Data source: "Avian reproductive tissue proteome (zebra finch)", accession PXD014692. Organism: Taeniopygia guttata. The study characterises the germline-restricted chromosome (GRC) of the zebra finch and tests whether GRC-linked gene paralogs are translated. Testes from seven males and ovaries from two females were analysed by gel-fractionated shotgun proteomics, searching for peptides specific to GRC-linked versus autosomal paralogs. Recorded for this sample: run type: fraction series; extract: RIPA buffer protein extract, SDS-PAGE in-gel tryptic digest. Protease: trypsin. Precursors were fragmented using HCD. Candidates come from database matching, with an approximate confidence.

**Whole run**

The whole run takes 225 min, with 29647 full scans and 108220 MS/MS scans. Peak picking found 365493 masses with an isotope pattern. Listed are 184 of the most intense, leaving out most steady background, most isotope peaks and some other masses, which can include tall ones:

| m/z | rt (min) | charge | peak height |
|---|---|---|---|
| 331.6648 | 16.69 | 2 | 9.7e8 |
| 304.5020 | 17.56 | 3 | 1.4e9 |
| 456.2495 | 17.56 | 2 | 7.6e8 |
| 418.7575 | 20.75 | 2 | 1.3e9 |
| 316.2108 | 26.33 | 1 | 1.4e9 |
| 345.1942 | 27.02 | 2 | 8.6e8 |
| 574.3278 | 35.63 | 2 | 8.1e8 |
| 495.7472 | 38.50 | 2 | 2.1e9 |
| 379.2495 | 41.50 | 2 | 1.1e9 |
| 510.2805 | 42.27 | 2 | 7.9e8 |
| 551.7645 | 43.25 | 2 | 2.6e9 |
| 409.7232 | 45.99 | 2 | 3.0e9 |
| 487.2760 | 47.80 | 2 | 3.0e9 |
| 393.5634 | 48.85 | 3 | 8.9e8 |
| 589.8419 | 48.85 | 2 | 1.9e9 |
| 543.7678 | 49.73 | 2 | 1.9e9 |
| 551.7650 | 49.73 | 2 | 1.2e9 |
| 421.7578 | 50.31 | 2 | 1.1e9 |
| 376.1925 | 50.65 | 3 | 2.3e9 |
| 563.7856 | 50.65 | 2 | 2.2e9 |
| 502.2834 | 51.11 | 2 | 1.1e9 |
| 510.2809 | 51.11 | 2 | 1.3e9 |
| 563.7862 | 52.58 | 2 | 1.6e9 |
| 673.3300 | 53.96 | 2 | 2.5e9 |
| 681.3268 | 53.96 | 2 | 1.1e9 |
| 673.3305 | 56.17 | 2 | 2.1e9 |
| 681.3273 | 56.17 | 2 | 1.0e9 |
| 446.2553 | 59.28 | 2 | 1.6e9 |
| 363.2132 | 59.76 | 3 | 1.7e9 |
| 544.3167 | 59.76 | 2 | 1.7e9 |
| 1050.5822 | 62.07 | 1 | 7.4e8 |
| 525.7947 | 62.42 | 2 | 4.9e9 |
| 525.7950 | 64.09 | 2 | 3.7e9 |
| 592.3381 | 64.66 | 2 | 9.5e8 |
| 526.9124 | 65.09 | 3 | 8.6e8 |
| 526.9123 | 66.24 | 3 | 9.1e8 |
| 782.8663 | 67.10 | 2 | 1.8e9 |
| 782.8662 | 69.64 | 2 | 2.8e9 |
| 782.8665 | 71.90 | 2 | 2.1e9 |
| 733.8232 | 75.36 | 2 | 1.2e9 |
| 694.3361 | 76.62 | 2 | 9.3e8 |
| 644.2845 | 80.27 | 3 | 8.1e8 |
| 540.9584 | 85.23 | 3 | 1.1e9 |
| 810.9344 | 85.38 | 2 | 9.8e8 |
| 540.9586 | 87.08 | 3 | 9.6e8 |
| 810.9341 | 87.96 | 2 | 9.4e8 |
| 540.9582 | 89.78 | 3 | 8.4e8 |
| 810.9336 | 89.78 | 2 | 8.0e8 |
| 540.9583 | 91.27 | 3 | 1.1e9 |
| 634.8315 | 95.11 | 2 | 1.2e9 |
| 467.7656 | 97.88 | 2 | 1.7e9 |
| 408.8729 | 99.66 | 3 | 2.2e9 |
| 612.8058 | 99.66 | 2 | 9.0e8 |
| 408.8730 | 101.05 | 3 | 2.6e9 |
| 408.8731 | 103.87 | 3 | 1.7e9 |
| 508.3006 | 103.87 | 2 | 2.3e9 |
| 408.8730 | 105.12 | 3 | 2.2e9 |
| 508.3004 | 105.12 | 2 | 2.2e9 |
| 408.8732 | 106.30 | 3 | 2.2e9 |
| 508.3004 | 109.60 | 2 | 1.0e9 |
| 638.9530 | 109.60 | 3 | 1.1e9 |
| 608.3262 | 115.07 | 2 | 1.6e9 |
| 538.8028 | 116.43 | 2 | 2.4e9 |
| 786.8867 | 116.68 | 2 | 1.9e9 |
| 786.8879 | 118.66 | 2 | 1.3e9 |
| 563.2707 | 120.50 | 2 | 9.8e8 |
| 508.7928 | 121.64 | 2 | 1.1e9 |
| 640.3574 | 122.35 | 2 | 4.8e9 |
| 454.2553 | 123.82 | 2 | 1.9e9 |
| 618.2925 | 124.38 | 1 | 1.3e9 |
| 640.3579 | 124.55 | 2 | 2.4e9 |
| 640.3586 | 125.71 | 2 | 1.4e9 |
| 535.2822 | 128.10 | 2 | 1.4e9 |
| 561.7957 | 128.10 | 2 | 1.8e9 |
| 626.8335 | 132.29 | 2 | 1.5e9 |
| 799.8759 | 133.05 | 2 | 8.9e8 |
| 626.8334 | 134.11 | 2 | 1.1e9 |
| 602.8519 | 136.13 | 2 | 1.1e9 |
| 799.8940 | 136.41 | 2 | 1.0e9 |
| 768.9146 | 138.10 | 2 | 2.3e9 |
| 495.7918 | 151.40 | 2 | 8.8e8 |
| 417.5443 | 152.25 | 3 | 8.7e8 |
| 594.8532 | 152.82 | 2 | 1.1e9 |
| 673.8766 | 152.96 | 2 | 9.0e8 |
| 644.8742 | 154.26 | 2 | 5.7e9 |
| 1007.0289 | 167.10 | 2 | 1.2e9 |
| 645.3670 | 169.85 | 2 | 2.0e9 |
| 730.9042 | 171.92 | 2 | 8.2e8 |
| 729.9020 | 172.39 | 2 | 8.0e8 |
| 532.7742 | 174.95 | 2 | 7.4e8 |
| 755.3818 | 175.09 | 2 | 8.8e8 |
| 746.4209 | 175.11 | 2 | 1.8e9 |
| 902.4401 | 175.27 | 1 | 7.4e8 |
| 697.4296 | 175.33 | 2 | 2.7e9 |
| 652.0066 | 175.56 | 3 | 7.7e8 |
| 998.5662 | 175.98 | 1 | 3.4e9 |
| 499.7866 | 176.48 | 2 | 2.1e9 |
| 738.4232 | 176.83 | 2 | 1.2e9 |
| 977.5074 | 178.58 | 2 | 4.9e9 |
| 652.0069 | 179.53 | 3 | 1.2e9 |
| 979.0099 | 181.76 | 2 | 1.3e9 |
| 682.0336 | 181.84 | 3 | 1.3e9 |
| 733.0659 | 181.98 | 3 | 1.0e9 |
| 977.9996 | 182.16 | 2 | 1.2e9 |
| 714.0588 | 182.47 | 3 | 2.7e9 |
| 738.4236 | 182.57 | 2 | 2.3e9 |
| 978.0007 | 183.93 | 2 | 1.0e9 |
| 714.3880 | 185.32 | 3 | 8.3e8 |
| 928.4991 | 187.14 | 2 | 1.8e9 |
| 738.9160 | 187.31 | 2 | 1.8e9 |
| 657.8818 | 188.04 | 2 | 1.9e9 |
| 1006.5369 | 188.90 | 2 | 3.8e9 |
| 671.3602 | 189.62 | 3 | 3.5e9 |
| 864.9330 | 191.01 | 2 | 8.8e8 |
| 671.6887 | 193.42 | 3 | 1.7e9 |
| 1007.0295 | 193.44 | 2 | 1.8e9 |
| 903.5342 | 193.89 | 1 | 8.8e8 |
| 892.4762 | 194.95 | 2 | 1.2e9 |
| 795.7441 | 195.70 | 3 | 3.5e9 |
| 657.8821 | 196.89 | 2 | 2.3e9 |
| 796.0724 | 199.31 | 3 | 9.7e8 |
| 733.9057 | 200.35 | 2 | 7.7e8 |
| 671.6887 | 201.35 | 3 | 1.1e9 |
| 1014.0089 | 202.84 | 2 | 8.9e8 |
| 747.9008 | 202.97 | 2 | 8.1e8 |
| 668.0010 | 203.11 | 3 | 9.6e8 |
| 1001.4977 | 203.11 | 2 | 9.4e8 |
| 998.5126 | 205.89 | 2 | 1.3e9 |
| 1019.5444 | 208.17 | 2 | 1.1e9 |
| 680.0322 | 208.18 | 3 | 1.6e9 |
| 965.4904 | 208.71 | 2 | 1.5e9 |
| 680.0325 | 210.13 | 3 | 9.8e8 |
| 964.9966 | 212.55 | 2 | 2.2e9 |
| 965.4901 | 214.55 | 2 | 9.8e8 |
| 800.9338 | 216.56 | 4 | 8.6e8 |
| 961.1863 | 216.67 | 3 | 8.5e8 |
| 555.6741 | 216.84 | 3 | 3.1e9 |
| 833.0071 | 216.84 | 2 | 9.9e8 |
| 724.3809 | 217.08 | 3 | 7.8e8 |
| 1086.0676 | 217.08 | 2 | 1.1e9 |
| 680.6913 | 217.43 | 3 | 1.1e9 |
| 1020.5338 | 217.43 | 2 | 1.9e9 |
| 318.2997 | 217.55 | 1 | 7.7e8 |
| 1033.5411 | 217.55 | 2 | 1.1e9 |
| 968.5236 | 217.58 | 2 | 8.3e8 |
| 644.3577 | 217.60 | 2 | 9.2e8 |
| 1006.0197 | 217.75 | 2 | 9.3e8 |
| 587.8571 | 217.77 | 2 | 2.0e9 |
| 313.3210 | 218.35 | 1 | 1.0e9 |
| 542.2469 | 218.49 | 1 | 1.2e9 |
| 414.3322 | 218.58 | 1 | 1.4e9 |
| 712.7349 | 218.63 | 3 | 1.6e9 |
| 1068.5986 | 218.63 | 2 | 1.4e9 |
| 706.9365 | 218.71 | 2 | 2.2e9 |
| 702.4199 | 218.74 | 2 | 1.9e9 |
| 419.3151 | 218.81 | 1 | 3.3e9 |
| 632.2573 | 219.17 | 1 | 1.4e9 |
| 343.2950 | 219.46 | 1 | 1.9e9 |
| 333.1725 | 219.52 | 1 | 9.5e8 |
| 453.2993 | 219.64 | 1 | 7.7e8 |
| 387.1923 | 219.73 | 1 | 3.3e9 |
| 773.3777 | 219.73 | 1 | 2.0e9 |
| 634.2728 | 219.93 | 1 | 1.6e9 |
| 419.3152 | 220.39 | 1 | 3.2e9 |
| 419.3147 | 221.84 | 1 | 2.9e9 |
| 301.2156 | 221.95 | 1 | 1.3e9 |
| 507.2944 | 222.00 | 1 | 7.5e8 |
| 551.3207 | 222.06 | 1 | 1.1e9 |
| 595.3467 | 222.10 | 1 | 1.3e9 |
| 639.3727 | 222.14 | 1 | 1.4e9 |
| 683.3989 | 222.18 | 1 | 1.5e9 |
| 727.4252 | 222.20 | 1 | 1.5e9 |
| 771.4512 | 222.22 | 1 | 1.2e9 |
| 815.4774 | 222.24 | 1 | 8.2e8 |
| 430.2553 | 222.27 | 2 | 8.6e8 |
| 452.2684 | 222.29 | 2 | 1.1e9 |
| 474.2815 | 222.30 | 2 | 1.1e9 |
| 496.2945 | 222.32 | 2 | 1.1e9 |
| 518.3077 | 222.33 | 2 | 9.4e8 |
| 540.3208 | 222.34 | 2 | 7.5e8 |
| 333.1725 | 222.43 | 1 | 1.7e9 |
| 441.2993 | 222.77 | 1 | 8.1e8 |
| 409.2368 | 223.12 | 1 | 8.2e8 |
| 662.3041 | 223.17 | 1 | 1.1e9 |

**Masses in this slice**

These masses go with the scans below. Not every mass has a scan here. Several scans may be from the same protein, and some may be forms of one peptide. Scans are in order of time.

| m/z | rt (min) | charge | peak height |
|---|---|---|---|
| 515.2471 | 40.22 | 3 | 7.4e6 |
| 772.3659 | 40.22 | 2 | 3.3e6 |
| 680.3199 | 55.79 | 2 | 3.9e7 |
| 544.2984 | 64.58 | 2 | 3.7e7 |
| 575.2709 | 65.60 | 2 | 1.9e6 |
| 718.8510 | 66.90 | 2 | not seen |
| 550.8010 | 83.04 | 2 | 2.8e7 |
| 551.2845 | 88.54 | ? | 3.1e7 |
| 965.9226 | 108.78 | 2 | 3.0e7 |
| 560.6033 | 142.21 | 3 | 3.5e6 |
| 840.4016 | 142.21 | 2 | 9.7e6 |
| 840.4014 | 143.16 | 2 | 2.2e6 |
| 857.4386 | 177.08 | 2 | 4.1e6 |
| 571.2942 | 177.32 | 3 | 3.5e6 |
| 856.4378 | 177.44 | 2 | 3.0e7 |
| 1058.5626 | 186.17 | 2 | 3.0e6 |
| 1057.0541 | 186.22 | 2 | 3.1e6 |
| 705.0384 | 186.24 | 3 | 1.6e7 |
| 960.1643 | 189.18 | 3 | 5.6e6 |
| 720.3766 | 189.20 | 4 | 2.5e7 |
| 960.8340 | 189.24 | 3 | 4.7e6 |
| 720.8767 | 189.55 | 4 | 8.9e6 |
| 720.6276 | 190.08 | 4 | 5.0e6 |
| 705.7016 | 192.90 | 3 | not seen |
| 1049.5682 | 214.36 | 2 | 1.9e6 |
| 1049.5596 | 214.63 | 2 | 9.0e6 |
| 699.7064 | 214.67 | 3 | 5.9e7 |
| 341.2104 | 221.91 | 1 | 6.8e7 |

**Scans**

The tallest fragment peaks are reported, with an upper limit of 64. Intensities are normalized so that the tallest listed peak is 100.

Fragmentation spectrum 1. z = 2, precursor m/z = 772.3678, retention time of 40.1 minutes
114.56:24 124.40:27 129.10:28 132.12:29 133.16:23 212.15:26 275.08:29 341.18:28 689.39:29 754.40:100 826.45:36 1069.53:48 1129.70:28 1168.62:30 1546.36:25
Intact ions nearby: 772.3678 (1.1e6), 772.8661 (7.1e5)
Annotation:
  689.39 y6
  826.45 y7
  1069.53 y9
  1168.62 y10
  275.08 b2
Proposed peptide: NC[Carbamidomethyl]TVNEHVNSTLR
Reliability: probable
Lower-ranked matches: nothing close
Protein: Glutamine amidotransferase-like class 1 domain-containing protein 3A, mitochondrial (LOC100222462, H0ZQN2)

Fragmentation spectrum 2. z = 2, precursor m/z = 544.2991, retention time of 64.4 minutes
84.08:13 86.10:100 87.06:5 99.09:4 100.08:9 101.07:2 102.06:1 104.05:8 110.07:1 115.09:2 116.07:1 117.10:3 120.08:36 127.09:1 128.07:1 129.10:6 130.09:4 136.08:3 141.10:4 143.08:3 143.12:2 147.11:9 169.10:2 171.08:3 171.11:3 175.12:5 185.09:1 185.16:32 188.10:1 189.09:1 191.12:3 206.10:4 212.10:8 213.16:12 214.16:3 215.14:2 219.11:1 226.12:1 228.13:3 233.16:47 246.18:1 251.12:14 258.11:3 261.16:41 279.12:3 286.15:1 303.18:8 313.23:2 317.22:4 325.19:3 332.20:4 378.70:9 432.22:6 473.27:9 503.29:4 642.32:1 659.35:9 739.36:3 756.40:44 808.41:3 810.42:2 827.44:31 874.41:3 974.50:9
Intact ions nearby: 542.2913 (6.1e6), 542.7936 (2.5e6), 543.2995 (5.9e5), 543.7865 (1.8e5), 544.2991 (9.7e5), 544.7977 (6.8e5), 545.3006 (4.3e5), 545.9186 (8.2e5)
Annotation:
  175.12 y1
  303.18 y2
  432.22 y3
  659.35 y5
  756.40 y6
  378.70 y6(2+)
  827.44 y7
  974.50 y8
  261.16 b2
  332.20 b3
  286.15 y2-NH3
  642.32 y5-NH3
  233.16 a2
  141.10 int AP-CO
  169.10 int AP
  191.12 int FA-CO
  212.10 int PN
  219.11 int FA
  228.13 int NI
  258.11 int EQ
  325.19 int PNI
  86.10 imm L/I
  87.06 imm N
  101.07 imm Q
  102.06 imm E
  120.08 imm F
Proposed peptide: IFAPNIEQR
Reliability: secure
Lower-ranked matches: nothing close
Protein: Glutamine amidotransferase-like class 1 domain-containing protein 3A, mitochondrial (LOC100222462, H0ZQN2)

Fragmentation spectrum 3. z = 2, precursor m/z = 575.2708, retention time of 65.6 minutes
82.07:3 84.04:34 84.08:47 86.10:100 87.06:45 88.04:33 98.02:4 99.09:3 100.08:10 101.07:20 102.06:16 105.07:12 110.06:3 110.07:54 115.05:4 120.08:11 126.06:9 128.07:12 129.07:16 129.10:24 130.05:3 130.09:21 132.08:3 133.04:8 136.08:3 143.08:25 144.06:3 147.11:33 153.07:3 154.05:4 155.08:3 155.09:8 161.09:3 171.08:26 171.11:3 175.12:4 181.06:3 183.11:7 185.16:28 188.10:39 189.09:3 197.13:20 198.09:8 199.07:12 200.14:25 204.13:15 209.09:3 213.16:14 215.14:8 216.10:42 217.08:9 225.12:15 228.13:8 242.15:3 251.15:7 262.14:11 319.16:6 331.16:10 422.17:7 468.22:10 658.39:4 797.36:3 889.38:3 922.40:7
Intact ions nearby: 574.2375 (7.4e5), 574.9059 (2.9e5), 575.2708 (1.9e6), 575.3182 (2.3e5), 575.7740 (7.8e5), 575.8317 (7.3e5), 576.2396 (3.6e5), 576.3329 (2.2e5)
Annotation:
  147.11 y1
  204.13 y2
  319.16 y3
  922.40 y8
  228.13 b2
  129.10 y1-H2O
  130.09 y1-NH3
  87.06 a1
  200.14 a2
  84.08 imm K-NH3
  86.10 imm L/I
  88.04 imm D
  133.04 imm C(cam)
Proposed peptide: NLC[Carbamidomethyl]SWAVDGK
Reliability: probable
Lower-ranked matches: nothing close
Protein: Glutamine amidotransferase-like class 1 domain-containing protein 3A, mitochondrial (LOC100222462, H0ZQN2)

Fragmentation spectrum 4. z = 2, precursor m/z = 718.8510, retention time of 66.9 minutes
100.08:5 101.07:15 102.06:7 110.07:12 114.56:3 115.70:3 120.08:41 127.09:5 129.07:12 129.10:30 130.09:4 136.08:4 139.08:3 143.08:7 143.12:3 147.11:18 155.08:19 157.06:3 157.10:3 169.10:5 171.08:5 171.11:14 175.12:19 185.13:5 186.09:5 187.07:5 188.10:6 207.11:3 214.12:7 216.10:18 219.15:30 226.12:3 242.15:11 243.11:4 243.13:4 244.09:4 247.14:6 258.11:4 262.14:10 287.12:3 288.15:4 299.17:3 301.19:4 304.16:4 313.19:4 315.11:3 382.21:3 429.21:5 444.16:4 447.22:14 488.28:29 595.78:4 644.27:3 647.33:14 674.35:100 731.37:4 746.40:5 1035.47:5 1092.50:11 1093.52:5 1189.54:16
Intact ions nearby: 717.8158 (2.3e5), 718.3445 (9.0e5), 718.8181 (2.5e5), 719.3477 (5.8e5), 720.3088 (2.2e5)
Annotation:
  147.11 y1
  262.14 y2
  447.22 y4
  647.33 y6
  746.40 y7
  1035.47 y9
  1092.50 y10
  1189.54 y11
  247.14 b2
  129.10 y1-H2O
  130.09 y1-NH3
  429.21 y4-H2O
  219.15 a2
  315.11 int PGC[Carbamidomethyl]
  444.16 int PGC[Carbamidomethyl]E
  644.27 int PGC[Carbamidomethyl]EVT
  101.07 imm Q
  102.06 imm E
  120.08 imm F
Proposed peptide: VFPGC[Carbamidomethyl]EVTVGQDK via the M+1 peak
Reliability: secure
Lower-ranked matches: nothing close
Protein: Glutamine amidotransferase-like class 1 domain-containing protein 3A, mitochondrial (LOC100222462, H0ZQN2)

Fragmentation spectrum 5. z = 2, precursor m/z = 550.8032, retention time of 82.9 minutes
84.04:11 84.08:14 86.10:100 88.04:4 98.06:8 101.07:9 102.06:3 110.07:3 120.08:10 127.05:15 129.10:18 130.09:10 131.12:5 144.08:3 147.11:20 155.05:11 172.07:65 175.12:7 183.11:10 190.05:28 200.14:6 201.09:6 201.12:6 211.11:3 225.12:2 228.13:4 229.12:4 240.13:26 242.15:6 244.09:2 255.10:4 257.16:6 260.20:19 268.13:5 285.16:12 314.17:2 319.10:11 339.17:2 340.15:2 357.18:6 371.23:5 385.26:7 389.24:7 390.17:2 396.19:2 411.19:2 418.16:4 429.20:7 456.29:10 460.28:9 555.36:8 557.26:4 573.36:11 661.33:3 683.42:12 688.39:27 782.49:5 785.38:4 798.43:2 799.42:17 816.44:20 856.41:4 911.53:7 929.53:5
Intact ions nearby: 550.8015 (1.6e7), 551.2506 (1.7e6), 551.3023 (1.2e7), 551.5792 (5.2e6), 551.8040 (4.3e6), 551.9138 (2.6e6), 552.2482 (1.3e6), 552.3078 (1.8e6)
Annotation:
  147.11 y1
  260.20 y2
  389.24 y3
  460.28 y4
  573.36 y5
  688.39 y6
  816.44 y7
  929.53 y8
  172.07 b2
  285.16 b3
  129.10 y1-H2O
  130.09 y1-NH3
  371.23 y3-H2O
  555.36 y5-H2O
  798.43 y7-H2O
  799.42 y7-NH3
  911.53 y8-H2O
  155.05 b2-NH3
  268.13 b3-NH3
  396.19 b4-NH3
  144.08 a2
  257.16 a3
  200.14 int NI-CO
  201.09 int AE
  201.12 int DL-CO
  228.13 int NI
  229.12 int DL
  242.15 int IQ
  244.09 int QD
  314.17 int LAE
  357.18 int IQD
  429.20 int DLAE
  84.04 imm E-H2O
  84.08 imm K-NH3
  86.10 imm L/I
  88.04 imm D
  101.07 imm Q
  102.06 imm E
Proposed peptide: GNIQDLAELK
Reliability: secure
Lower-ranked matches: nothing close
Protein: Glutamine amidotransferase-like class 1 domain-containing protein 3A, mitochondrial (LOC100222462, H0ZQN2)

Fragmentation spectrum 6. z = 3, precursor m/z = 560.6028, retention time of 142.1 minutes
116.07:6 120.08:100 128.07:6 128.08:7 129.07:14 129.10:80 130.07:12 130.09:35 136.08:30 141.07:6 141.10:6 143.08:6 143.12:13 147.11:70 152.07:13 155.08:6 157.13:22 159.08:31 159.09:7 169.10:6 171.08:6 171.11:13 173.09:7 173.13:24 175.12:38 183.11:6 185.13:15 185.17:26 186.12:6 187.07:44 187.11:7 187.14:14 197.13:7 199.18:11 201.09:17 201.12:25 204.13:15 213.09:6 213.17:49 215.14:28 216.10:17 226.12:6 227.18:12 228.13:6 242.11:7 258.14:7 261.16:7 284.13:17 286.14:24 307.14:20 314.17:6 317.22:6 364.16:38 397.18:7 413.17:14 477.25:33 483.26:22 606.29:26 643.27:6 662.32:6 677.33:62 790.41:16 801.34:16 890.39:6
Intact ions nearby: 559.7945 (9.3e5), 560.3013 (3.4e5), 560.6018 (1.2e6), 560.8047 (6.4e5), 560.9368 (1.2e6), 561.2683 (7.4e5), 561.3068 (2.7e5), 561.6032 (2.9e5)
Annotation:
  147.11 y1
  307.14 y2
  364.16 y3
  477.25 y4
  606.29 y5
  677.33 y6
  790.41 y7
  890.39 b9
  129.10 y1-H2O
  130.09 y1-NH3
  643.27 b6-H2O
  801.34 b8-H2O
  284.13 int PDA
  314.17 int IAE
  413.17 int PDAE
  120.08 imm F
Proposed peptide: FPDAETASAIAELGC[Carbamidomethyl]K
Reliability: probable
Lower-ranked matches: nothing close
Protein: Glutamine amidotransferase-like class 1 domain-containing protein 3A, mitochondrial (LOC100222462, H0ZQN2)

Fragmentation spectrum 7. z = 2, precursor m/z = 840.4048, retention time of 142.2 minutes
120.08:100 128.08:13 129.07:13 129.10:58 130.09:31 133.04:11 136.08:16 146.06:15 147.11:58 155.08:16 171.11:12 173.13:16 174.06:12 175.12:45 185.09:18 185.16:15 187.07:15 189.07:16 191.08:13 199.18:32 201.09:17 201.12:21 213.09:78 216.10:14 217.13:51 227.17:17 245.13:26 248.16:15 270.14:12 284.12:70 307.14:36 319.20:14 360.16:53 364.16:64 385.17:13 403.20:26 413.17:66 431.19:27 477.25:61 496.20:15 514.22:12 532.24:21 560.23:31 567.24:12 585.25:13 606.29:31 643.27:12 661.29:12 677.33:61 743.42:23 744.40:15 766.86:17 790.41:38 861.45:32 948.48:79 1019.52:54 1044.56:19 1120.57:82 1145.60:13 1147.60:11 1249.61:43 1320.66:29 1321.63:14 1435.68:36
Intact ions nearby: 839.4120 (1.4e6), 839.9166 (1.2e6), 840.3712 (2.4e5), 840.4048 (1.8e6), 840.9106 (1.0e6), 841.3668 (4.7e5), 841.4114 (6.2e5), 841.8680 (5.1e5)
Same neutral mass as scan 6, in a different charge state and at about the same time. Shared peaks include scan 6's y1, y2, y3, y4, y5, y6 and y7.
Annotation:
  147.11 y1
  307.14 y2
  364.16 y3
  477.25 y4
  606.29 y5
  677.33 y6
  790.41 y7
  861.45 y8
  948.48 y9
  1019.52 y10
  1120.57 y11
  1249.61 y12
  1320.66 y13
  1435.68 y14
  766.86 y15(2+)
  245.13 b2
  360.16 b3
  431.19 b4
  560.23 b5
  661.29 b6
  129.10 y1-H2O
  130.09 y1-NH3
  643.27 b6-H2O
  217.13 a2
  403.20 a4
  532.24 a5
  171.11 int LG
  185.09 int PD-CO
  187.07 int DA
  201.09 int AE
  213.09 int PD
  284.12 int PDA
  413.17 int PDAE
  514.22 int PDAET
  585.25 int PDAETA
  120.08 imm F
  133.04 imm C(cam)
Proposed peptide: FPDAETASAIAELGC[Carbamidomethyl]K
Reliability: secure
Lower-ranked matches: nothing close
Protein: Glutamine amidotransferase-like class 1 domain-containing protein 3A, mitochondrial (LOC100222462, H0ZQN2)

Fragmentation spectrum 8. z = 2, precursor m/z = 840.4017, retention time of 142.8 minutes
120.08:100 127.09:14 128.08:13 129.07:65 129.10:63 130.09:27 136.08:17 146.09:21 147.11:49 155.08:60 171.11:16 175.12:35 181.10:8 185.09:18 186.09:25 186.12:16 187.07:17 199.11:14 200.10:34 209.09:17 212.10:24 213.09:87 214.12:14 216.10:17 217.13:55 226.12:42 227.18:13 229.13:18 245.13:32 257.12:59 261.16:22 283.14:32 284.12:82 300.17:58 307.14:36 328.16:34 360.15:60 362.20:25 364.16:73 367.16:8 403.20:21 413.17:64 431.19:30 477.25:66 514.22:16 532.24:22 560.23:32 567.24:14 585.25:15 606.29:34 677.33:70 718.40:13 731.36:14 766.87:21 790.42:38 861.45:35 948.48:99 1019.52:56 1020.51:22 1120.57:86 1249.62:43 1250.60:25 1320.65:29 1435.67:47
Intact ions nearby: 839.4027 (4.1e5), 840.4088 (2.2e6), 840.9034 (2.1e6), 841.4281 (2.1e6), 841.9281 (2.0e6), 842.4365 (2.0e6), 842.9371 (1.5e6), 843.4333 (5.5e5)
The same neutral mass as scan 6, in a different charge state. The peaks in common include scan 6's y1, y2, y3, y4, y5, y6 and y7.
Annotation:
  147.11 y1
  307.14 y2
  364.16 y3
  477.25 y4
  606.29 y5
  677.33 y6
  790.42 y7
  861.45 y8
  948.48 y9
  1019.52 y10
  1120.57 y11
  1249.62 y12
  1320.65 y13
  1435.67 y14
  766.87 y15(2+)
  245.13 b2
  360.15 b3
  431.19 b4
  560.23 b5
  129.10 y1-H2O
  130.09 y1-NH3
  217.13 a2
  403.20 a4
  532.24 a5
  171.11 int LG
  185.09 int PD-CO
  187.07 int DA
  213.09 int PD
  284.12 int PDA
  413.17 int PDAE
  514.22 int PDAET
  585.25 int PDAETA
  120.08 imm F
Proposed peptide: FPDAETASAIAELGC[Carbamidomethyl]K
Reliability: secure
Lower-ranked matches: nothing close
Protein: Glutamine amidotransferase-like class 1 domain-containing protein 3A, mitochondrial (LOC100222462, H0ZQN2)

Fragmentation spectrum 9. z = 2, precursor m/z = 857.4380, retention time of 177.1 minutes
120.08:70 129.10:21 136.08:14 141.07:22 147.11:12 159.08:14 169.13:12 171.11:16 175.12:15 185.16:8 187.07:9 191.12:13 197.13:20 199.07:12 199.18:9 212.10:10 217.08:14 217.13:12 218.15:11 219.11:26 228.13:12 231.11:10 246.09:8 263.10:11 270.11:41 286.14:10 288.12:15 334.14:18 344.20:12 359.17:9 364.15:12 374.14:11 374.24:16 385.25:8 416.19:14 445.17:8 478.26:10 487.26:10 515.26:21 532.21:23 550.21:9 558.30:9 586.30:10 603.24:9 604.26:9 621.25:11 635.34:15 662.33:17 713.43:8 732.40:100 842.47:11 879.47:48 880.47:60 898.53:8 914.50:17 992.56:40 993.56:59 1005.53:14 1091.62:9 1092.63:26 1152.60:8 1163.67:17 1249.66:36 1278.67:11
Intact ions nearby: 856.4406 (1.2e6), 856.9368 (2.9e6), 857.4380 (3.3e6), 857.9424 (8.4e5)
Annotation:
  147.11 y1
  218.15 y2
  374.24 y4
  732.40 y8
  879.47 y9
  992.56 y10
  1091.62 y11
  159.08 b2
  288.12 b3
  550.21 b5
  621.25 b6
  129.10 y1-H2O
  141.07 b2-H2O
  270.11 b3-H2O
  532.21 b5-H2O
  603.24 b6-H2O
  212.10 int PGG
  228.13 int GVA
  286.14 int DAV
  334.14 int FDA
  359.17 int FPGG
  364.15 int SEF
  416.19 int PGGFG
  515.26 int PGGFGV
  120.08 imm F
  880.47 y9 M+1
  993.56 y10 M+1
  1092.63 y11 M+1
Proposed peptide: ASEFDAVIFPGGFGVAK via the M+2 peak
Reliability: secure
Lower-ranked matches: nothing close
Protein: Glutamine amidotransferase-like class 1 domain-containing protein 3A, mitochondrial (LOC100222462, H0ZQN2)

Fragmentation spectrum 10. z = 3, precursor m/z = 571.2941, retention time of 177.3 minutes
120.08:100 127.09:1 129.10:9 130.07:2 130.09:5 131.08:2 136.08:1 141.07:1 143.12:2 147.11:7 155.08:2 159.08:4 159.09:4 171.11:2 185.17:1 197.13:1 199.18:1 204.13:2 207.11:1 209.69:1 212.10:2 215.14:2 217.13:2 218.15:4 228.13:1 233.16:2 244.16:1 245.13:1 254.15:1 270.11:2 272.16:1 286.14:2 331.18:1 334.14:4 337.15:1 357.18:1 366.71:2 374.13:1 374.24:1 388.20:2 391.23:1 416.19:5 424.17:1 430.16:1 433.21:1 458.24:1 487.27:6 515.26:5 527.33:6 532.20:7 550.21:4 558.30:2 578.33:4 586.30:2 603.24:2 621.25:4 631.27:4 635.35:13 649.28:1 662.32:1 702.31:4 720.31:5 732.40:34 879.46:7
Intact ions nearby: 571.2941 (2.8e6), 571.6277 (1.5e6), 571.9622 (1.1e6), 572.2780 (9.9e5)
Annotation:
  147.11 y1
  218.15 y2
  374.24 y4
  578.33 y6
  635.35 y7
  732.40 y8
  366.71 y8(2+)
  879.46 y9
  159.08 b2
  550.21 b5
  621.25 b6
  720.31 b7
  129.10 y1-H2O
  130.09 y1-NH3
  141.07 b2-H2O
  270.11 b3-H2O
  532.20 b5-H2O
  603.24 b6-H2O
  702.31 b7-H2O
  131.08 a2
  127.09 int PG-CO
  143.12 int AV-CO
  155.08 int PG
  171.11 int AV
  212.10 int PGG
  217.13 int FP-CO
  228.13 int GVA
  245.13 int FP
  286.14 int DAV
  334.14 int FDA
  416.19 int PGGFG
  433.21 int FDAV
  515.26 int PGGFGV
  120.08 imm F
Proposed peptide: ASEFDAVIFPGGFGVAK
Reliability: secure
Lower-ranked matches: nothing close
Protein: Glutamine amidotransferase-like class 1 domain-containing protein 3A, mitochondrial (LOC100222462, H0ZQN2)

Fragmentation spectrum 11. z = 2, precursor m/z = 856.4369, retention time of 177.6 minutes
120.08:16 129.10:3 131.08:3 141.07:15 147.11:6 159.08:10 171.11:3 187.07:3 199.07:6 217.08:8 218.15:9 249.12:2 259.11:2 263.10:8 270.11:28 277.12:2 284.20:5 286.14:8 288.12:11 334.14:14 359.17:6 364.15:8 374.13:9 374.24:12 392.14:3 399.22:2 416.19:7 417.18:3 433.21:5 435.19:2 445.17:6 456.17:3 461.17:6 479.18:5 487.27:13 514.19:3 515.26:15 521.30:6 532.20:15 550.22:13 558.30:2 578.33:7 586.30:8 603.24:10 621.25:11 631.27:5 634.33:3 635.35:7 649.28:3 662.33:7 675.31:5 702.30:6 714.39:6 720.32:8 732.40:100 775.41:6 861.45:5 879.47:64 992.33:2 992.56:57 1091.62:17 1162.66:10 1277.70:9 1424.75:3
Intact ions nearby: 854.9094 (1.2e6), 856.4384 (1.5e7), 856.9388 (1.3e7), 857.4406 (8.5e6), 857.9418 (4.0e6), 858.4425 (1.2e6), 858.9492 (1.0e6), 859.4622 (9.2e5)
Same neutral mass as scan 10, at another charge and at about the same time. Shared peaks include scan 10's b7, y1, y2, y4, y6, y7, y8 and y9.
Annotation:
  147.11 y1
  218.15 y2
  374.24 y4
  521.30 y5
  578.33 y6
  635.35 y7
  732.40 y8
  879.47 y9
  992.56 y10
  1091.62 y11
  1162.66 y12
  1277.70 y13
  1424.75 y14
  159.08 b2
  288.12 b3
  435.19 b4
  550.22 b5
  621.25 b6
  720.32 b7
  129.10 y1-H2O
  141.07 b2-H2O
  270.11 b3-H2O
  417.18 b4-H2O
  532.20 b5-H2O
  603.24 b6-H2O
  702.30 b7-H2O
  131.08 a2
  171.11 int AV
  187.07 int DA
  199.07 int SE-H2O
  217.08 int SE
  249.12 int EF-CO
  259.11 int EF-H2O
  263.10 int FD
  277.12 int EF
  284.20 int AVI
  286.14 int DAV
  334.14 int FDA
  359.17 int FPGG
  364.15 int SEF
  374.13 int EFD-H2O
  392.14 int EFD
  399.22 int DAVI
  416.19 int PGGFG
  479.18 int SEFD
  515.26 int PGGFGV
  120.08 imm F
Proposed peptide: ASEFDAVIFPGGFGVAK
Reliability: secure
Lower-ranked matches: nothing close
Protein: Glutamine amidotransferase-like class 1 domain-containing protein 3A, mitochondrial (LOC100222462, H0ZQN2)

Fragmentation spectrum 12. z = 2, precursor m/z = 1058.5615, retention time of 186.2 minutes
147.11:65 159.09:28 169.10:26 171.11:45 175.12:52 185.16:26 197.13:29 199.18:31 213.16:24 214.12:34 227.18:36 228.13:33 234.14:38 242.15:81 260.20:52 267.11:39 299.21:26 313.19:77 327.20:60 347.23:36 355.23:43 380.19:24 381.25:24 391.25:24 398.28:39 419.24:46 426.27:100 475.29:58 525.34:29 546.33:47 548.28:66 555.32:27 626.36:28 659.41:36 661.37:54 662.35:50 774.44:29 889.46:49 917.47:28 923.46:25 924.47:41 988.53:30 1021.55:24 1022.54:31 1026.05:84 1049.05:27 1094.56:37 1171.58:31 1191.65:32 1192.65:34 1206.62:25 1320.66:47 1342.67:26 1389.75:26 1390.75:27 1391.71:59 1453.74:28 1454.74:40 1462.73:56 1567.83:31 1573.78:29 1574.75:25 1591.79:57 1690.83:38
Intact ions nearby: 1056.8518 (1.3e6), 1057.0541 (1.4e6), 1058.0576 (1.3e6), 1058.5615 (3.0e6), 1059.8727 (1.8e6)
Annotation:
  147.11 y1
  260.20 y2
  169.10 b2
  419.24 b4
  548.28 b5
  661.37 b6
  923.46 b8
  1690.83 b16-CH4SO
  391.25 a4
  924.47 b8 M+1
Proposed peptide: APLHEIFDGIGTM[Oxidation]VQEVLK via the M+3 peak
Reliability: probable
Lower-ranked matches: nothing close
Protein: Glutamine amidotransferase-like class 1 domain-containing protein 3A, mitochondrial (LOC100222462, H0ZQN2)

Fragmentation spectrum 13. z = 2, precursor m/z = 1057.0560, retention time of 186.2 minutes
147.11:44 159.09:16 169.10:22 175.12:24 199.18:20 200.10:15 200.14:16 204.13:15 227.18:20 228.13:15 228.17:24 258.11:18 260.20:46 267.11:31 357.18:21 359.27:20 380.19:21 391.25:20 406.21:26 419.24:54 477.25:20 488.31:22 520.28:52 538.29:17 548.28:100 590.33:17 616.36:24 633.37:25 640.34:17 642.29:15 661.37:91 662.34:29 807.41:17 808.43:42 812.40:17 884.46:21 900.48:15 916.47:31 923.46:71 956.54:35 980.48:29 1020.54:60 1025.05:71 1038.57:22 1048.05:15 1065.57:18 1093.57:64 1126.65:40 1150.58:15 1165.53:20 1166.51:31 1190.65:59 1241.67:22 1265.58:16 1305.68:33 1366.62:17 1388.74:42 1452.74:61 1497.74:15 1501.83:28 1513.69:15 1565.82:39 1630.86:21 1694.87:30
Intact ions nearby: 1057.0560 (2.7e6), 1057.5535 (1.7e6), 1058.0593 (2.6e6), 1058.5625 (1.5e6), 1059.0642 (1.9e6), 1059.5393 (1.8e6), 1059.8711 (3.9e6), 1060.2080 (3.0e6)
Annotation:
  147.11 y1
  260.20 y2
  359.27 y3
  488.31 y4
  616.36 y5
  1020.54 y9
  1190.65 y11
  1305.68 y12
  1452.74 y13
  1565.82 y14
  1694.87 y15
  916.47 y16(2+)
  169.10 b2
  419.24 b4
  548.28 b5
  661.37 b6
  808.43 b7
  923.46 b8
  980.48 b9
  1093.57 b10
  1150.58 b11
  1497.74 b14
  956.54 y9-CH4SO
  1126.65 y11-CH4SO
  1241.67 y12-CH4SO
  1388.74 y13-CH4SO
  1501.83 y14-CH4SO
  1630.86 y15-CH4SO
  884.46 y16-CH4SO(2+)
  633.37 a6
  1065.57 a10
  1025.05 parent-CH4SO(2+)
  1048.05 parent-H2O(2+)
  200.14 int VQ-CO
  228.13 int VQ
  258.11 int QE
  267.11 int HE
  357.18 int VQE
  380.19 int LHE
  477.25 int PLHE
  590.33 int PLHEI
Proposed peptide: APLHEIFDGIGTM[Oxidation]VQEVLK
Reliability: secure
Lower-ranked matches: nothing close
Protein: Glutamine amidotransferase-like class 1 domain-containing protein 3A, mitochondrial (LOC100222462, H0ZQN2)

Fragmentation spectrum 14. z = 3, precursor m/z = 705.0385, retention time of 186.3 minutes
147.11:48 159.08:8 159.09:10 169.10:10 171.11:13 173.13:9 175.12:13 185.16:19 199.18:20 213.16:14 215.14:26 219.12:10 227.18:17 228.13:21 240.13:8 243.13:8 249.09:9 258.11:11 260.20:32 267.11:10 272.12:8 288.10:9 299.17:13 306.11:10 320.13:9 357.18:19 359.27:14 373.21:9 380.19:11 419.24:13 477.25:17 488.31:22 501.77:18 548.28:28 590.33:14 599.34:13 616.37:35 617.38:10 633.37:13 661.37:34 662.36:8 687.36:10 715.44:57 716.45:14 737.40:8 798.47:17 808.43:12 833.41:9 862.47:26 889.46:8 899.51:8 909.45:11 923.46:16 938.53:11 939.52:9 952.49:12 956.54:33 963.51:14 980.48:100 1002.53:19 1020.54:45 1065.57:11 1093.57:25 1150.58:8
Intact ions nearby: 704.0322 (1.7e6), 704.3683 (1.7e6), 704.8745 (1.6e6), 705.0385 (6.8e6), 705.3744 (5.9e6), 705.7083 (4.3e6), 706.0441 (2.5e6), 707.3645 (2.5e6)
Same neutral mass as scan 13, in a different charge state and at about the same time. Recurring here: scan 13's b9, b10, y1, y2, y3, y4, y5 and y9.
Annotation:
  147.11 y1
  260.20 y2
  359.27 y3
  488.31 y4
  616.37 y5
  715.44 y6
  862.47 y7
  963.51 y8
  1020.54 y9
  169.10 b2
  419.24 b4
  548.28 b5
  661.37 b6
  808.43 b7
  923.46 b8
  980.48 b9
  1093.57 b10
  599.34 y5-NH3
  798.47 y7-CH4SO
  956.54 y9-CH4SO
  1002.53 y9-H2O
  501.77 y9-H2O(2+)
  633.37 a6
  952.49 a9
  1065.57 a10
  159.08 int GT
  171.11 int GI
  185.16 int VL-CO
  213.16 int VL
  215.14 int EI-CO
  228.13 int VQ
  243.13 int EI
  249.09 int TM[Oxidation]
  258.11 int QE
  267.11 int HE
  288.10 int GTM[Oxidation]-H2O
  306.11 int GTM[Oxidation]
  320.13 int FDG
  357.18 int VQE
  380.19 int LHE
  477.25 int PLHE
  590.33 int PLHEI
  737.40 int PLHEIF
Proposed peptide: APLHEIFDGIGTM[Oxidation]VQEVLK
Reliability: secure
Lower-ranked matches: nothing close
Protein: Glutamine amidotransferase-like class 1 domain-containing protein 3A, mitochondrial (LOC100222462, H0ZQN2)

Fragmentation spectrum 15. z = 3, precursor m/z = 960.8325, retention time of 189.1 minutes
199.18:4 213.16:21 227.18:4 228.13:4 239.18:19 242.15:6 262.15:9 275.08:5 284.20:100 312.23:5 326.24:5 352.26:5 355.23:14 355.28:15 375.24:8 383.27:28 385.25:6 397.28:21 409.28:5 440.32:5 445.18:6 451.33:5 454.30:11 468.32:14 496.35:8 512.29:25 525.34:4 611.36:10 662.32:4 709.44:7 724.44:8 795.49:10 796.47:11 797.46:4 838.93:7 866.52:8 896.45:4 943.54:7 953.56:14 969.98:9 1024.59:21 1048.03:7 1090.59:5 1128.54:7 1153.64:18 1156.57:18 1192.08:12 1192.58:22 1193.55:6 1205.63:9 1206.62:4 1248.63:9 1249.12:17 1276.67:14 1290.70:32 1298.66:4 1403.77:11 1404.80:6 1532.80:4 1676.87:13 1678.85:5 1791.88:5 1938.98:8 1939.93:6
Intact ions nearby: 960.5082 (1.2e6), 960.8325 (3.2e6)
Annotation:
  262.15 y2
  375.24 y3
  512.29 y4
  611.36 y5
  724.44 y6
  795.49 y7
  866.52 y8
  953.56 y9
  1024.59 y10
  1153.64 y11
  1290.70 y12
  1403.77 y13
  1532.80 y14
  1676.87 y16
  838.93 y16(2+)
  1791.88 y17
  896.45 y17(2+)
  1938.98 y18
  969.98 y18(2+)
  1048.03 y20(2+)
  1156.57 y22(2+)
  1192.08 y23(2+)
  1248.63 y24(2+)
  284.20 b3
  383.27 b4
  496.35 b5
  213.16 int LV
  242.15 int LAG
  275.08 int GC[Carbamidomethyl]G
  326.24 int LVL
  397.28 int ALVL
  1192.58 y23(2+) M+1
  1249.12 y24(2+) M+1
Proposed peptide: VALVLAGC[Carbamidomethyl]GVFDGSEIHEASAALVHLSR via the M+2 peak
Reliability: secure
Lower-ranked matches: nothing close
Protein: Glutamine amidotransferase-like class 1 domain-containing protein 3A, mitochondrial (LOC100222462, H0ZQN2)

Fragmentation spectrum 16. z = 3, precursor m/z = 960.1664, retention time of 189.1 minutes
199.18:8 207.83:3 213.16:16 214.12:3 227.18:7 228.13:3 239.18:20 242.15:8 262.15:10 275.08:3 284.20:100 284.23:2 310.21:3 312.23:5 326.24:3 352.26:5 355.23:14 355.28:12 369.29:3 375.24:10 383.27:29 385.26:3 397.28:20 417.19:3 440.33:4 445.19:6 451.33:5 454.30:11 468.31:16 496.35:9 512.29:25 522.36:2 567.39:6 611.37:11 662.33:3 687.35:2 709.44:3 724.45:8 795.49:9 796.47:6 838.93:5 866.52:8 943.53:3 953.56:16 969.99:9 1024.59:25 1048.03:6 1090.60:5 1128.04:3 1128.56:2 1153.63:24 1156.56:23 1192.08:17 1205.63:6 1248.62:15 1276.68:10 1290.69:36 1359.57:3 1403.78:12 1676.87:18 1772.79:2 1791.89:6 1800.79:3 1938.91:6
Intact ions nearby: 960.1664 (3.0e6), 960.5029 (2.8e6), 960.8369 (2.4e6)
Annotation:
  262.15 y2
  375.24 y3
  512.29 y4
  611.37 y5
  724.45 y6
  795.49 y7
  866.52 y8
  953.56 y9
  1024.59 y10
  1153.63 y11
  1290.69 y12
  1403.78 y13
  1676.87 y16
  838.93 y16(2+)
  1791.89 y17
  969.99 y18(2+)
  1048.03 y20(2+)
  1128.04 y21(2+)
  1156.56 y22(2+)
  1192.08 y23(2+)
  1248.62 y24(2+)
  284.20 b3
  383.27 b4
  496.35 b5
  567.39 b6
  213.16 int LV
  242.15 int LAG
  275.08 int GC[Carbamidomethyl]G
  326.24 int LVL
  397.28 int ALVL
Proposed peptide: VALVLAGC[Carbamidomethyl]GVFDGSEIHEASAALVHLSR
Reliability: secure
Lower-ranked matches: nothing close
Protein: Glutamine amidotransferase-like class 1 domain-containing protein 3A, mitochondrial (LOC100222462, H0ZQN2)

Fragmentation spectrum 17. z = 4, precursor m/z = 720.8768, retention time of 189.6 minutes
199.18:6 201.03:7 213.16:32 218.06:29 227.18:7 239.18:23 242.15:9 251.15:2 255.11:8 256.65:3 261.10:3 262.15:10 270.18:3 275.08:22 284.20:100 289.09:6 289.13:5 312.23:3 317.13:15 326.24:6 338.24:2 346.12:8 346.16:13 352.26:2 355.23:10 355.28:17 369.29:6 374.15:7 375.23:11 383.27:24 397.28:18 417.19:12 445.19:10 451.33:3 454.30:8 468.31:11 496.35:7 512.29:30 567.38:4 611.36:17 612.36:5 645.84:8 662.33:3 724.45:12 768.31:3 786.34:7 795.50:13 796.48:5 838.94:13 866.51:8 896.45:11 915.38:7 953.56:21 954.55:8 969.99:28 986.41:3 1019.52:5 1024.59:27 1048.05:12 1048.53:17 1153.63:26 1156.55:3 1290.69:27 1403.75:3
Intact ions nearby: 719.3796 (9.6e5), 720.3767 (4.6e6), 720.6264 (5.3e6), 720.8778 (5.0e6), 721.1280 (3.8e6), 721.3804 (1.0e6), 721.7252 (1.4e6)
Annotation:
  262.15 y2
  375.23 y3
  512.29 y4
  256.65 y4(2+)
  611.36 y5
  724.45 y6
  242.15 y6(3+)
  795.50 y7
  866.51 y8
  953.56 y9
  1024.59 y10
  1153.63 y11
  1290.69 y12
  645.84 y12(2+)
  1403.75 y13
  838.94 y16(2+)
  896.45 y17(2+)
  969.99 y18(2+)
  1019.52 y19(2+)
  1048.05 y20(2+)
  1156.55 y22(2+)
  284.20 b3
  383.27 b4
  496.35 b5
  567.38 b6
  213.16 int LV
  218.06 int GC[Carbamidomethyl]
  251.15 int IH
  275.08 int GC[Carbamidomethyl]G
  289.09 int AGC[Carbamidomethyl]
  317.13 int C[Carbamidomethyl]GV
  326.24 int LVL
  346.12 int AGC[Carbamidomethyl]G
  374.15 int GC[Carbamidomethyl]GV
  397.28 int ALVL
Proposed peptide: VALVLAGC[Carbamidomethyl]GVFDGSEIHEASAALVHLSR via the M+2 peak
Reliability: secure
Lower-ranked matches: nothing close
Protein: Glutamine amidotransferase-like class 1 domain-containing protein 3A, mitochondrial (LOC100222462, H0ZQN2)

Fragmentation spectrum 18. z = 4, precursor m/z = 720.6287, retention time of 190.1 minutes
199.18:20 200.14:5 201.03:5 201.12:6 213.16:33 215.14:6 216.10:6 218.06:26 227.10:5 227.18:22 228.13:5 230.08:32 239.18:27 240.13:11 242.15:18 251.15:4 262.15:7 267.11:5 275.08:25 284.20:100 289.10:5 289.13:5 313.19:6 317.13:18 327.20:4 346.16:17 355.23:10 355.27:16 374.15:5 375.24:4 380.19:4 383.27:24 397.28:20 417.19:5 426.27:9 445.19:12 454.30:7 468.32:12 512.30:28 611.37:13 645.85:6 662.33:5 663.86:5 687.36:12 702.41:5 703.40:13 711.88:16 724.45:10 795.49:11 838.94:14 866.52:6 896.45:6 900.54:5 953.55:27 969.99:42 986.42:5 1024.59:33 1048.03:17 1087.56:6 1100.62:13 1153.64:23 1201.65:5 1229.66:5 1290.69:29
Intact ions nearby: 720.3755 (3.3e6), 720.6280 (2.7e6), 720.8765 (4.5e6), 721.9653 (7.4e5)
Annotation:
  262.15 y2
  375.24 y3
  512.30 y4
  611.37 y5
  724.45 y6
  242.15 y6(3+)
  795.49 y7
  866.52 y8
  953.55 y9
  1024.59 y10
  1153.64 y11
  1290.69 y12
  645.85 y12(2+)
  838.94 y16(2+)
  896.45 y17(2+)
  969.99 y18(2+)
  1048.03 y20(2+)
  284.20 b3
  383.27 b4
  355.27 a4
  201.12 int LS
  213.16 int LV
  218.06 int GC[Carbamidomethyl]
  251.15 int IH
  267.11 int HE
  275.08 int GC[Carbamidomethyl]G
  289.10 int AGC[Carbamidomethyl]
  317.13 int C[Carbamidomethyl]GV
  355.23 int AALV
  374.15 int GC[Carbamidomethyl]GV
  380.19 int EIH
  397.28 int ALVL
Proposed peptide: VALVLAGC[Carbamidomethyl]GVFDGSEIHEASAALVHLSR via the M+1 peak
Reliability: secure
Lower-ranked matches: nothing close
Protein: Glutamine amidotransferase-like class 1 domain-containing protein 3A, mitochondrial (LOC100222462, H0ZQN2)

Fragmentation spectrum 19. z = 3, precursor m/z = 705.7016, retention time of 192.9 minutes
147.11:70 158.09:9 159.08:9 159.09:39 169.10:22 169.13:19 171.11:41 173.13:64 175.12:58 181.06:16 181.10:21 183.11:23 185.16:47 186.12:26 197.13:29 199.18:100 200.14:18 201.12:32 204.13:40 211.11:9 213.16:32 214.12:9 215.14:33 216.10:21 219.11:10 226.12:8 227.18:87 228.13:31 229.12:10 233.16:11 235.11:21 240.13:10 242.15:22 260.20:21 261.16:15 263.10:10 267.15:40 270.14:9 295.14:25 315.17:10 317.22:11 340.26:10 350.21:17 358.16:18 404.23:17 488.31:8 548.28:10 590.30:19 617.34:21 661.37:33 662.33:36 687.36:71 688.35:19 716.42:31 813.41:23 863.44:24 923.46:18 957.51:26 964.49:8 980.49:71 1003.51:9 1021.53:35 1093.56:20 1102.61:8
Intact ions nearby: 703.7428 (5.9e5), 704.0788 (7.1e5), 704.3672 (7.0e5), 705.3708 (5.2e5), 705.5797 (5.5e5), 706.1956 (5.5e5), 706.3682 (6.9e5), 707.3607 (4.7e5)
Annotation:
  147.11 y1
  260.20 y2
  488.31 y4
  617.34 y5
  716.42 y6
  863.44 y7
  964.49 y8
  1021.53 y9
  169.10 b2
  548.28 b5
  661.37 b6
  923.46 b8
  980.49 b9
  1093.56 b10
  1003.51 y9-H2O
  228.13 int GIG
  358.16 int VQ[Deamidated]E
Proposed peptide: APLHEIFDGIGTM[Oxidation]VQ[Deamidated]EVLK via the M+1 peak
Reliability: probable
Lower-ranked matches: nothing close
Protein: Glutamine amidotransferase-like class 1 domain-containing protein 3A, mitochondrial (LOC100222462, H0ZQN2)

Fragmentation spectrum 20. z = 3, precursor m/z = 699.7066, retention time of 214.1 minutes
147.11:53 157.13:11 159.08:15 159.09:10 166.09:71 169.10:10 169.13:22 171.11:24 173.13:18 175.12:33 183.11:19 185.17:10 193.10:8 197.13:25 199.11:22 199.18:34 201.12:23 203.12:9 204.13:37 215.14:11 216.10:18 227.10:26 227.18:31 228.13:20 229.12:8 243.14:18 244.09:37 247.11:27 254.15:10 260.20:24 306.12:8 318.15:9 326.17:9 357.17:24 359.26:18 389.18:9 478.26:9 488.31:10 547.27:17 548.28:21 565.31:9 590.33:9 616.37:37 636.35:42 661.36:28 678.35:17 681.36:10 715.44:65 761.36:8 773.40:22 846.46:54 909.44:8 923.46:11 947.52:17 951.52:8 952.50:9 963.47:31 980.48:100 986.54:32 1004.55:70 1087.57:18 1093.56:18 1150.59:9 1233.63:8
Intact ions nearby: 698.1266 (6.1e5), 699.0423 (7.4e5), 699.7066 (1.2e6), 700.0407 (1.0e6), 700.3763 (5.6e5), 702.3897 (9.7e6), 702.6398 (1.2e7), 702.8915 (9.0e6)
Against scan 14, the neutral mass is about 16.00 Da lighter. The peaks in common include that scan's b9, b10, y1, y2, y3, y4, y5 and y6. Shifted by that mass: scan 14's y7 to 846.46, y8 to 947.52, y9 to 1004.55.
Annotation:
  147.11 y1
  260.20 y2
  359.26 y3
  488.31 y4
  616.37 y5
  715.44 y6
  846.46 y7
  947.52 y8
  1004.55 y9
  169.10 b2
  548.28 b5
  661.36 b6
  923.46 b8
  980.48 b9
  1093.56 b10
  1150.59 b11
  986.54 y9-H2O
  636.35 y12-H2O(2+)
  1233.63 b12-H2O
  159.08 int GT
  171.11 int GI
  201.12 int EV-CO
  215.14 int EI-CO
  228.13 int VQ
  229.12 int EV
  243.14 int EI
  357.17 int VQE
  389.18 int GTMV
  590.33 int PLHEI
Proposed peptide: APLHEIFDGIGTMVQEVLK
Reliability: secure
Lower-ranked matches: nothing close
Protein: Glutamine amidotransferase-like class 1 domain-containing protein 3A, mitochondrial (LOC100222462, H0ZQN2)

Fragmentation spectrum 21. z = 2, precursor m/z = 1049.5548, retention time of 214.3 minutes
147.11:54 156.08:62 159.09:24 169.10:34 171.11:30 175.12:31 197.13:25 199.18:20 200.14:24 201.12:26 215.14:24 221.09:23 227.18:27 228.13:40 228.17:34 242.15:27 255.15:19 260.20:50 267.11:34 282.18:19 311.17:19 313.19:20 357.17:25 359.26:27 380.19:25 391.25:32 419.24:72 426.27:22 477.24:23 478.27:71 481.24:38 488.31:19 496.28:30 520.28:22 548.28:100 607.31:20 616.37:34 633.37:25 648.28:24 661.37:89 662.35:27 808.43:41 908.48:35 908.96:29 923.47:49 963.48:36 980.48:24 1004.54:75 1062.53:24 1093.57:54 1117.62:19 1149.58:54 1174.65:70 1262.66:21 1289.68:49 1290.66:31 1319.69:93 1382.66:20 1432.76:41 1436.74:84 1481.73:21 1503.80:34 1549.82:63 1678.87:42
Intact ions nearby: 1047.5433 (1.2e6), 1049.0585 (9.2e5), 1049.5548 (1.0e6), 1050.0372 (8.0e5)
Annotation:
  147.11 y1
  260.20 y2
  359.26 y3
  488.31 y4
  616.37 y5
  1004.54 y9
  1117.62 y10
  1174.65 y11
  1289.68 y12
  1436.74 y13
  1549.82 y14
  1678.87 y15
  908.48 y16(2+)
  169.10 b2
  282.18 b3
  419.24 b4
  548.28 b5
  661.37 b6
  808.43 b7
  923.47 b8
  980.48 b9
  1093.57 b10
  1382.66 b13
  1481.73 b14
  391.25 a4
  520.28 a5
  633.37 a6
  171.11 int GI
  200.14 int VQ-CO
  228.13 int VQ
  267.11 int HE
  357.17 int VQE
  380.19 int LHE
  477.24 int PLHE
Proposed peptide: APLHEIFDGIGTMVQEVLK via the M+1 peak
Reliability: secure
Lower-ranked matches: nothing close
Protein: Glutamine amidotransferase-like class 1 domain-containing protein 3A, mitochondrial (LOC100222462, H0ZQN2)

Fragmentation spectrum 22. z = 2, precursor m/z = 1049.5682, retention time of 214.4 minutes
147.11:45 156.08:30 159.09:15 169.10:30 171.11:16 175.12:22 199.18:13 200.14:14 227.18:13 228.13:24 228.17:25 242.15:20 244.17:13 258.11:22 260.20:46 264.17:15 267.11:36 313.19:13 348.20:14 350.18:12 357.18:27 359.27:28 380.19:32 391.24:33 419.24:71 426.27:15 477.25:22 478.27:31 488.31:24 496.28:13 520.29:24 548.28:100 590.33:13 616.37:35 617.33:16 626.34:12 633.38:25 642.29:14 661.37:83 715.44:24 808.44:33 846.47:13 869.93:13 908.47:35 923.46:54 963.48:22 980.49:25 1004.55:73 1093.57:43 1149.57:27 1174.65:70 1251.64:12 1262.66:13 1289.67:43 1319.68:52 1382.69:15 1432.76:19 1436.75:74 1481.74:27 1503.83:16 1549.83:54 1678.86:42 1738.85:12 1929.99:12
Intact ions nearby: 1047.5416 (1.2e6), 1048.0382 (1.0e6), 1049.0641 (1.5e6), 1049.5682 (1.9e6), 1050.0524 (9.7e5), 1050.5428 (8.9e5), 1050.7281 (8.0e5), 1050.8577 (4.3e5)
Annotation:
  147.11 y1
  260.20 y2
  359.27 y3
  488.31 y4
  616.37 y5
  715.44 y6
  846.47 y7
  1004.55 y9
  1174.65 y11
  1289.67 y12
  1436.75 y13
  1549.83 y14
  1678.86 y15
  908.47 y16(2+)
  169.10 b2
  419.24 b4
  548.28 b5
  661.37 b6
  808.44 b7
  923.46 b8
  980.49 b9
  1093.57 b10
  1251.64 b12
  1382.69 b13
  1481.74 b14
  1738.85 b16
  869.93 b16(2+)
  264.17 b3-H2O
  391.24 a4
  520.29 a5
  633.38 a6
  171.11 int GI
  200.14 int VQ-CO
  228.13 int VQ
  258.11 int QE
  267.11 int HE
  348.20 int PLH
  357.18 int VQE
  380.19 int LHE
  477.25 int PLHE
  590.33 int PLHEI
Proposed peptide: APLHEIFDGIGTMVQEVLK via the M+1 peak
Reliability: probable
Lower-ranked matches: nothing close
Protein: Glutamine amidotransferase-like class 1 domain-containing protein 3A, mitochondrial (LOC100222462, H0ZQN2)

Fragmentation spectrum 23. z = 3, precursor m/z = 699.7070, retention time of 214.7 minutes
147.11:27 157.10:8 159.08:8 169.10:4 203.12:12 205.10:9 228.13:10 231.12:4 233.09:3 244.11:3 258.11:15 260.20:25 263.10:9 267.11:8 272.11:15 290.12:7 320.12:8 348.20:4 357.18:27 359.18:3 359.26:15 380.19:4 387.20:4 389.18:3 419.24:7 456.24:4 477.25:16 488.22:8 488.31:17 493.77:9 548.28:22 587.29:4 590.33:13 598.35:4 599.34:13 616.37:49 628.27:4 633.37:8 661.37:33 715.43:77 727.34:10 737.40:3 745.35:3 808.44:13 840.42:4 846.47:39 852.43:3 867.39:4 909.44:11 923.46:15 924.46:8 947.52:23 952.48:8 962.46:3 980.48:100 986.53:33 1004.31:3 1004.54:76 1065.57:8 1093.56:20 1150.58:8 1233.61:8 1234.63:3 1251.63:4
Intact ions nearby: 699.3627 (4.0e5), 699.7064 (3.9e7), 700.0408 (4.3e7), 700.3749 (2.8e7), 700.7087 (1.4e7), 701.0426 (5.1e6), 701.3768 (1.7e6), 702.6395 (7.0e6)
The same precursor as scan 20. Shared peaks include that scan's y2, y3, y4, y5, y6, y7, y8 and y9.
Annotation:
  147.11 y1
  260.20 y2
  359.26 y3
  488.31 y4
  616.37 y5
  715.43 y6
  846.47 y7
  947.52 y8
  1004.54 y9
  169.10 b2
  419.24 b4
  548.28 b5
  661.37 b6
  808.44 b7
  923.46 b8
  980.48 b9
  1093.56 b10
  1150.58 b11
  1251.63 b12
  598.35 y5-H2O
  599.34 y5-NH3
  986.53 y9-H2O
  493.77 y9-H2O(2+)
  962.46 b9-H2O
  633.37 a6
  952.48 a9
  1065.57 a10
  159.08 int GT
  203.12 int MV-CO
  205.10 int TM-CO
  228.13 int VQ
  231.12 int MV
  233.09 int TM
  258.11 int QE
  263.10 int FD
  267.11 int HE
  272.11 int GTM-H2O
  290.12 int GTM
  320.12 int FDG
  348.20 int PLH
  357.18 int VQE
  359.18 int MVQ
  380.19 int LHE
  389.18 int GTMV
  456.24 int VQEV
  488.22 int MVQE
  590.33 int PLHEI
  737.40 int PLHEIF
Proposed peptide: APLHEIFDGIGTMVQEVLK
Reliability: secure
Lower-ranked matches: nothing close
Protein: Glutamine amidotransferase-like class 1 domain-containing protein 3A, mitochondrial (LOC100222462, H0ZQN2)

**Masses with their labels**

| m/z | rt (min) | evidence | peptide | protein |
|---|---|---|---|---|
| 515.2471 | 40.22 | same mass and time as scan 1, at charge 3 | NC[Carbamidomethyl]TVNEHVNSTLR | Glutamine amidotransferase-like class 1 domain-containing protein 3A, mitochondrial (H0ZQN2) |
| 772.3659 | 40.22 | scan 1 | NC[Carbamidomethyl]TVNEHVNSTLR | Glutamine amidotransferase-like class 1 domain-containing protein 3A, mitochondrial (H0ZQN2) |
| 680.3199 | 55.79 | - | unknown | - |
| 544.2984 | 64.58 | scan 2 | IFAPNIEQR | Glutamine amidotransferase-like class 1 domain-containing protein 3A, mitochondrial (H0ZQN2) |
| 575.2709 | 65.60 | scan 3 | NLC[Carbamidomethyl]SWAVDGK | Glutamine amidotransferase-like class 1 domain-containing protein 3A, mitochondrial (H0ZQN2) |
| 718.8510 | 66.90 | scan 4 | VFPGC[Carbamidomethyl]EVTVGQDK via the M+1 peak | Glutamine amidotransferase-like class 1 domain-containing protein 3A, mitochondrial (H0ZQN2) |
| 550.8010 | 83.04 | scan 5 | GNIQDLAELK | Glutamine amidotransferase-like class 1 domain-containing protein 3A, mitochondrial (H0ZQN2) |
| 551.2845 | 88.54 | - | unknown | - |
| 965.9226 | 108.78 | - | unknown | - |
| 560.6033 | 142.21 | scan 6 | FPDAETASAIAELGC[Carbamidomethyl]K | Glutamine amidotransferase-like class 1 domain-containing protein 3A, mitochondrial (H0ZQN2) |
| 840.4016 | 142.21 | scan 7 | FPDAETASAIAELGC[Carbamidomethyl]K | Glutamine amidotransferase-like class 1 domain-containing protein 3A, mitochondrial (H0ZQN2) |
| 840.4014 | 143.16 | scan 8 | FPDAETASAIAELGC[Carbamidomethyl]K | Glutamine amidotransferase-like class 1 domain-containing protein 3A, mitochondrial (H0ZQN2) |
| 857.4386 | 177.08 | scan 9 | ASEFDAVIFPGGFGVAK via the M+2 peak | Glutamine amidotransferase-like class 1 domain-containing protein 3A, mitochondrial (H0ZQN2) |
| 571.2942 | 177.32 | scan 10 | ASEFDAVIFPGGFGVAK | Glutamine amidotransferase-like class 1 domain-containing protein 3A, mitochondrial (H0ZQN2) |
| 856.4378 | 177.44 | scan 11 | ASEFDAVIFPGGFGVAK | Glutamine amidotransferase-like class 1 domain-containing protein 3A, mitochondrial (H0ZQN2) |
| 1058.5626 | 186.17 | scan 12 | APLHEIFDGIGTM[Oxidation]VQEVLK via the M+3 peak | Glutamine amidotransferase-like class 1 domain-containing protein 3A, mitochondrial (H0ZQN2) |
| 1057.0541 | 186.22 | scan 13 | APLHEIFDGIGTM[Oxidation]VQEVLK | Glutamine amidotransferase-like class 1 domain-containing protein 3A, mitochondrial (H0ZQN2) |
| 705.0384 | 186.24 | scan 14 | APLHEIFDGIGTM[Oxidation]VQEVLK | Glutamine amidotransferase-like class 1 domain-containing protein 3A, mitochondrial (H0ZQN2) |
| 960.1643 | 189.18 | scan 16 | VALVLAGC[Carbamidomethyl]GVFDGSEIHEASAALVHLSR | Glutamine amidotransferase-like class 1 domain-containing protein 3A, mitochondrial (H0ZQN2) |
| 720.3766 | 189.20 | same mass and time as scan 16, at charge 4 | VALVLAGC[Carbamidomethyl]GVFDGSEIHEASAALVHLSR | Glutamine amidotransferase-like class 1 domain-containing protein 3A, mitochondrial (H0ZQN2) |
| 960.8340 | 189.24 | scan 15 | VALVLAGC[Carbamidomethyl]GVFDGSEIHEASAALVHLSR via the M+2 peak | Glutamine amidotransferase-like class 1 domain-containing protein 3A, mitochondrial (H0ZQN2) |
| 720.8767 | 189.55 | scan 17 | VALVLAGC[Carbamidomethyl]GVFDGSEIHEASAALVHLSR via the M+2 peak | Glutamine amidotransferase-like class 1 domain-containing protein 3A, mitochondrial (H0ZQN2) |
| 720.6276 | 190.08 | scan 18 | VALVLAGC[Carbamidomethyl]GVFDGSEIHEASAALVHLSR via the M+1 peak | Glutamine amidotransferase-like class 1 domain-containing protein 3A, mitochondrial (H0ZQN2) |
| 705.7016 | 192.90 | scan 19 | APLHEIFDGIGTM[Oxidation]VQ[Deamidated]EVLK via the M+1 peak | Glutamine amidotransferase-like class 1 domain-containing protein 3A, mitochondrial (H0ZQN2) |
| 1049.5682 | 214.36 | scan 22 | APLHEIFDGIGTMVQEVLK via the M+1 peak | Glutamine amidotransferase-like class 1 domain-containing protein 3A, mitochondrial (H0ZQN2) |
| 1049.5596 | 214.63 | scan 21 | APLHEIFDGIGTMVQEVLK via the M+1 peak | Glutamine amidotransferase-like class 1 domain-containing protein 3A, mitochondrial (H0ZQN2) |
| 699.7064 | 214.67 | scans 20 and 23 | APLHEIFDGIGTMVQEVLK | Glutamine amidotransferase-like class 1 domain-containing protein 3A, mitochondrial (H0ZQN2) |
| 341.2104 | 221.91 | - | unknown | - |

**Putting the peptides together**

- Scans 1, 2, 3, 4, 5, 6, 7, 8, 9, 10, 11, 12, 13, 14, 15, 16, 17, 18, 19, 20, 21, 22 and 23: 9 peptides of Glutamine amidotransferase-like class 1 domain-containing protein 3A, mitochondrial (LOC100222462, H0ZQN2). These scans cover residues 5-32, 39-47, 74-123, 145-157, 163-178 and 205-223 of its 225 residues.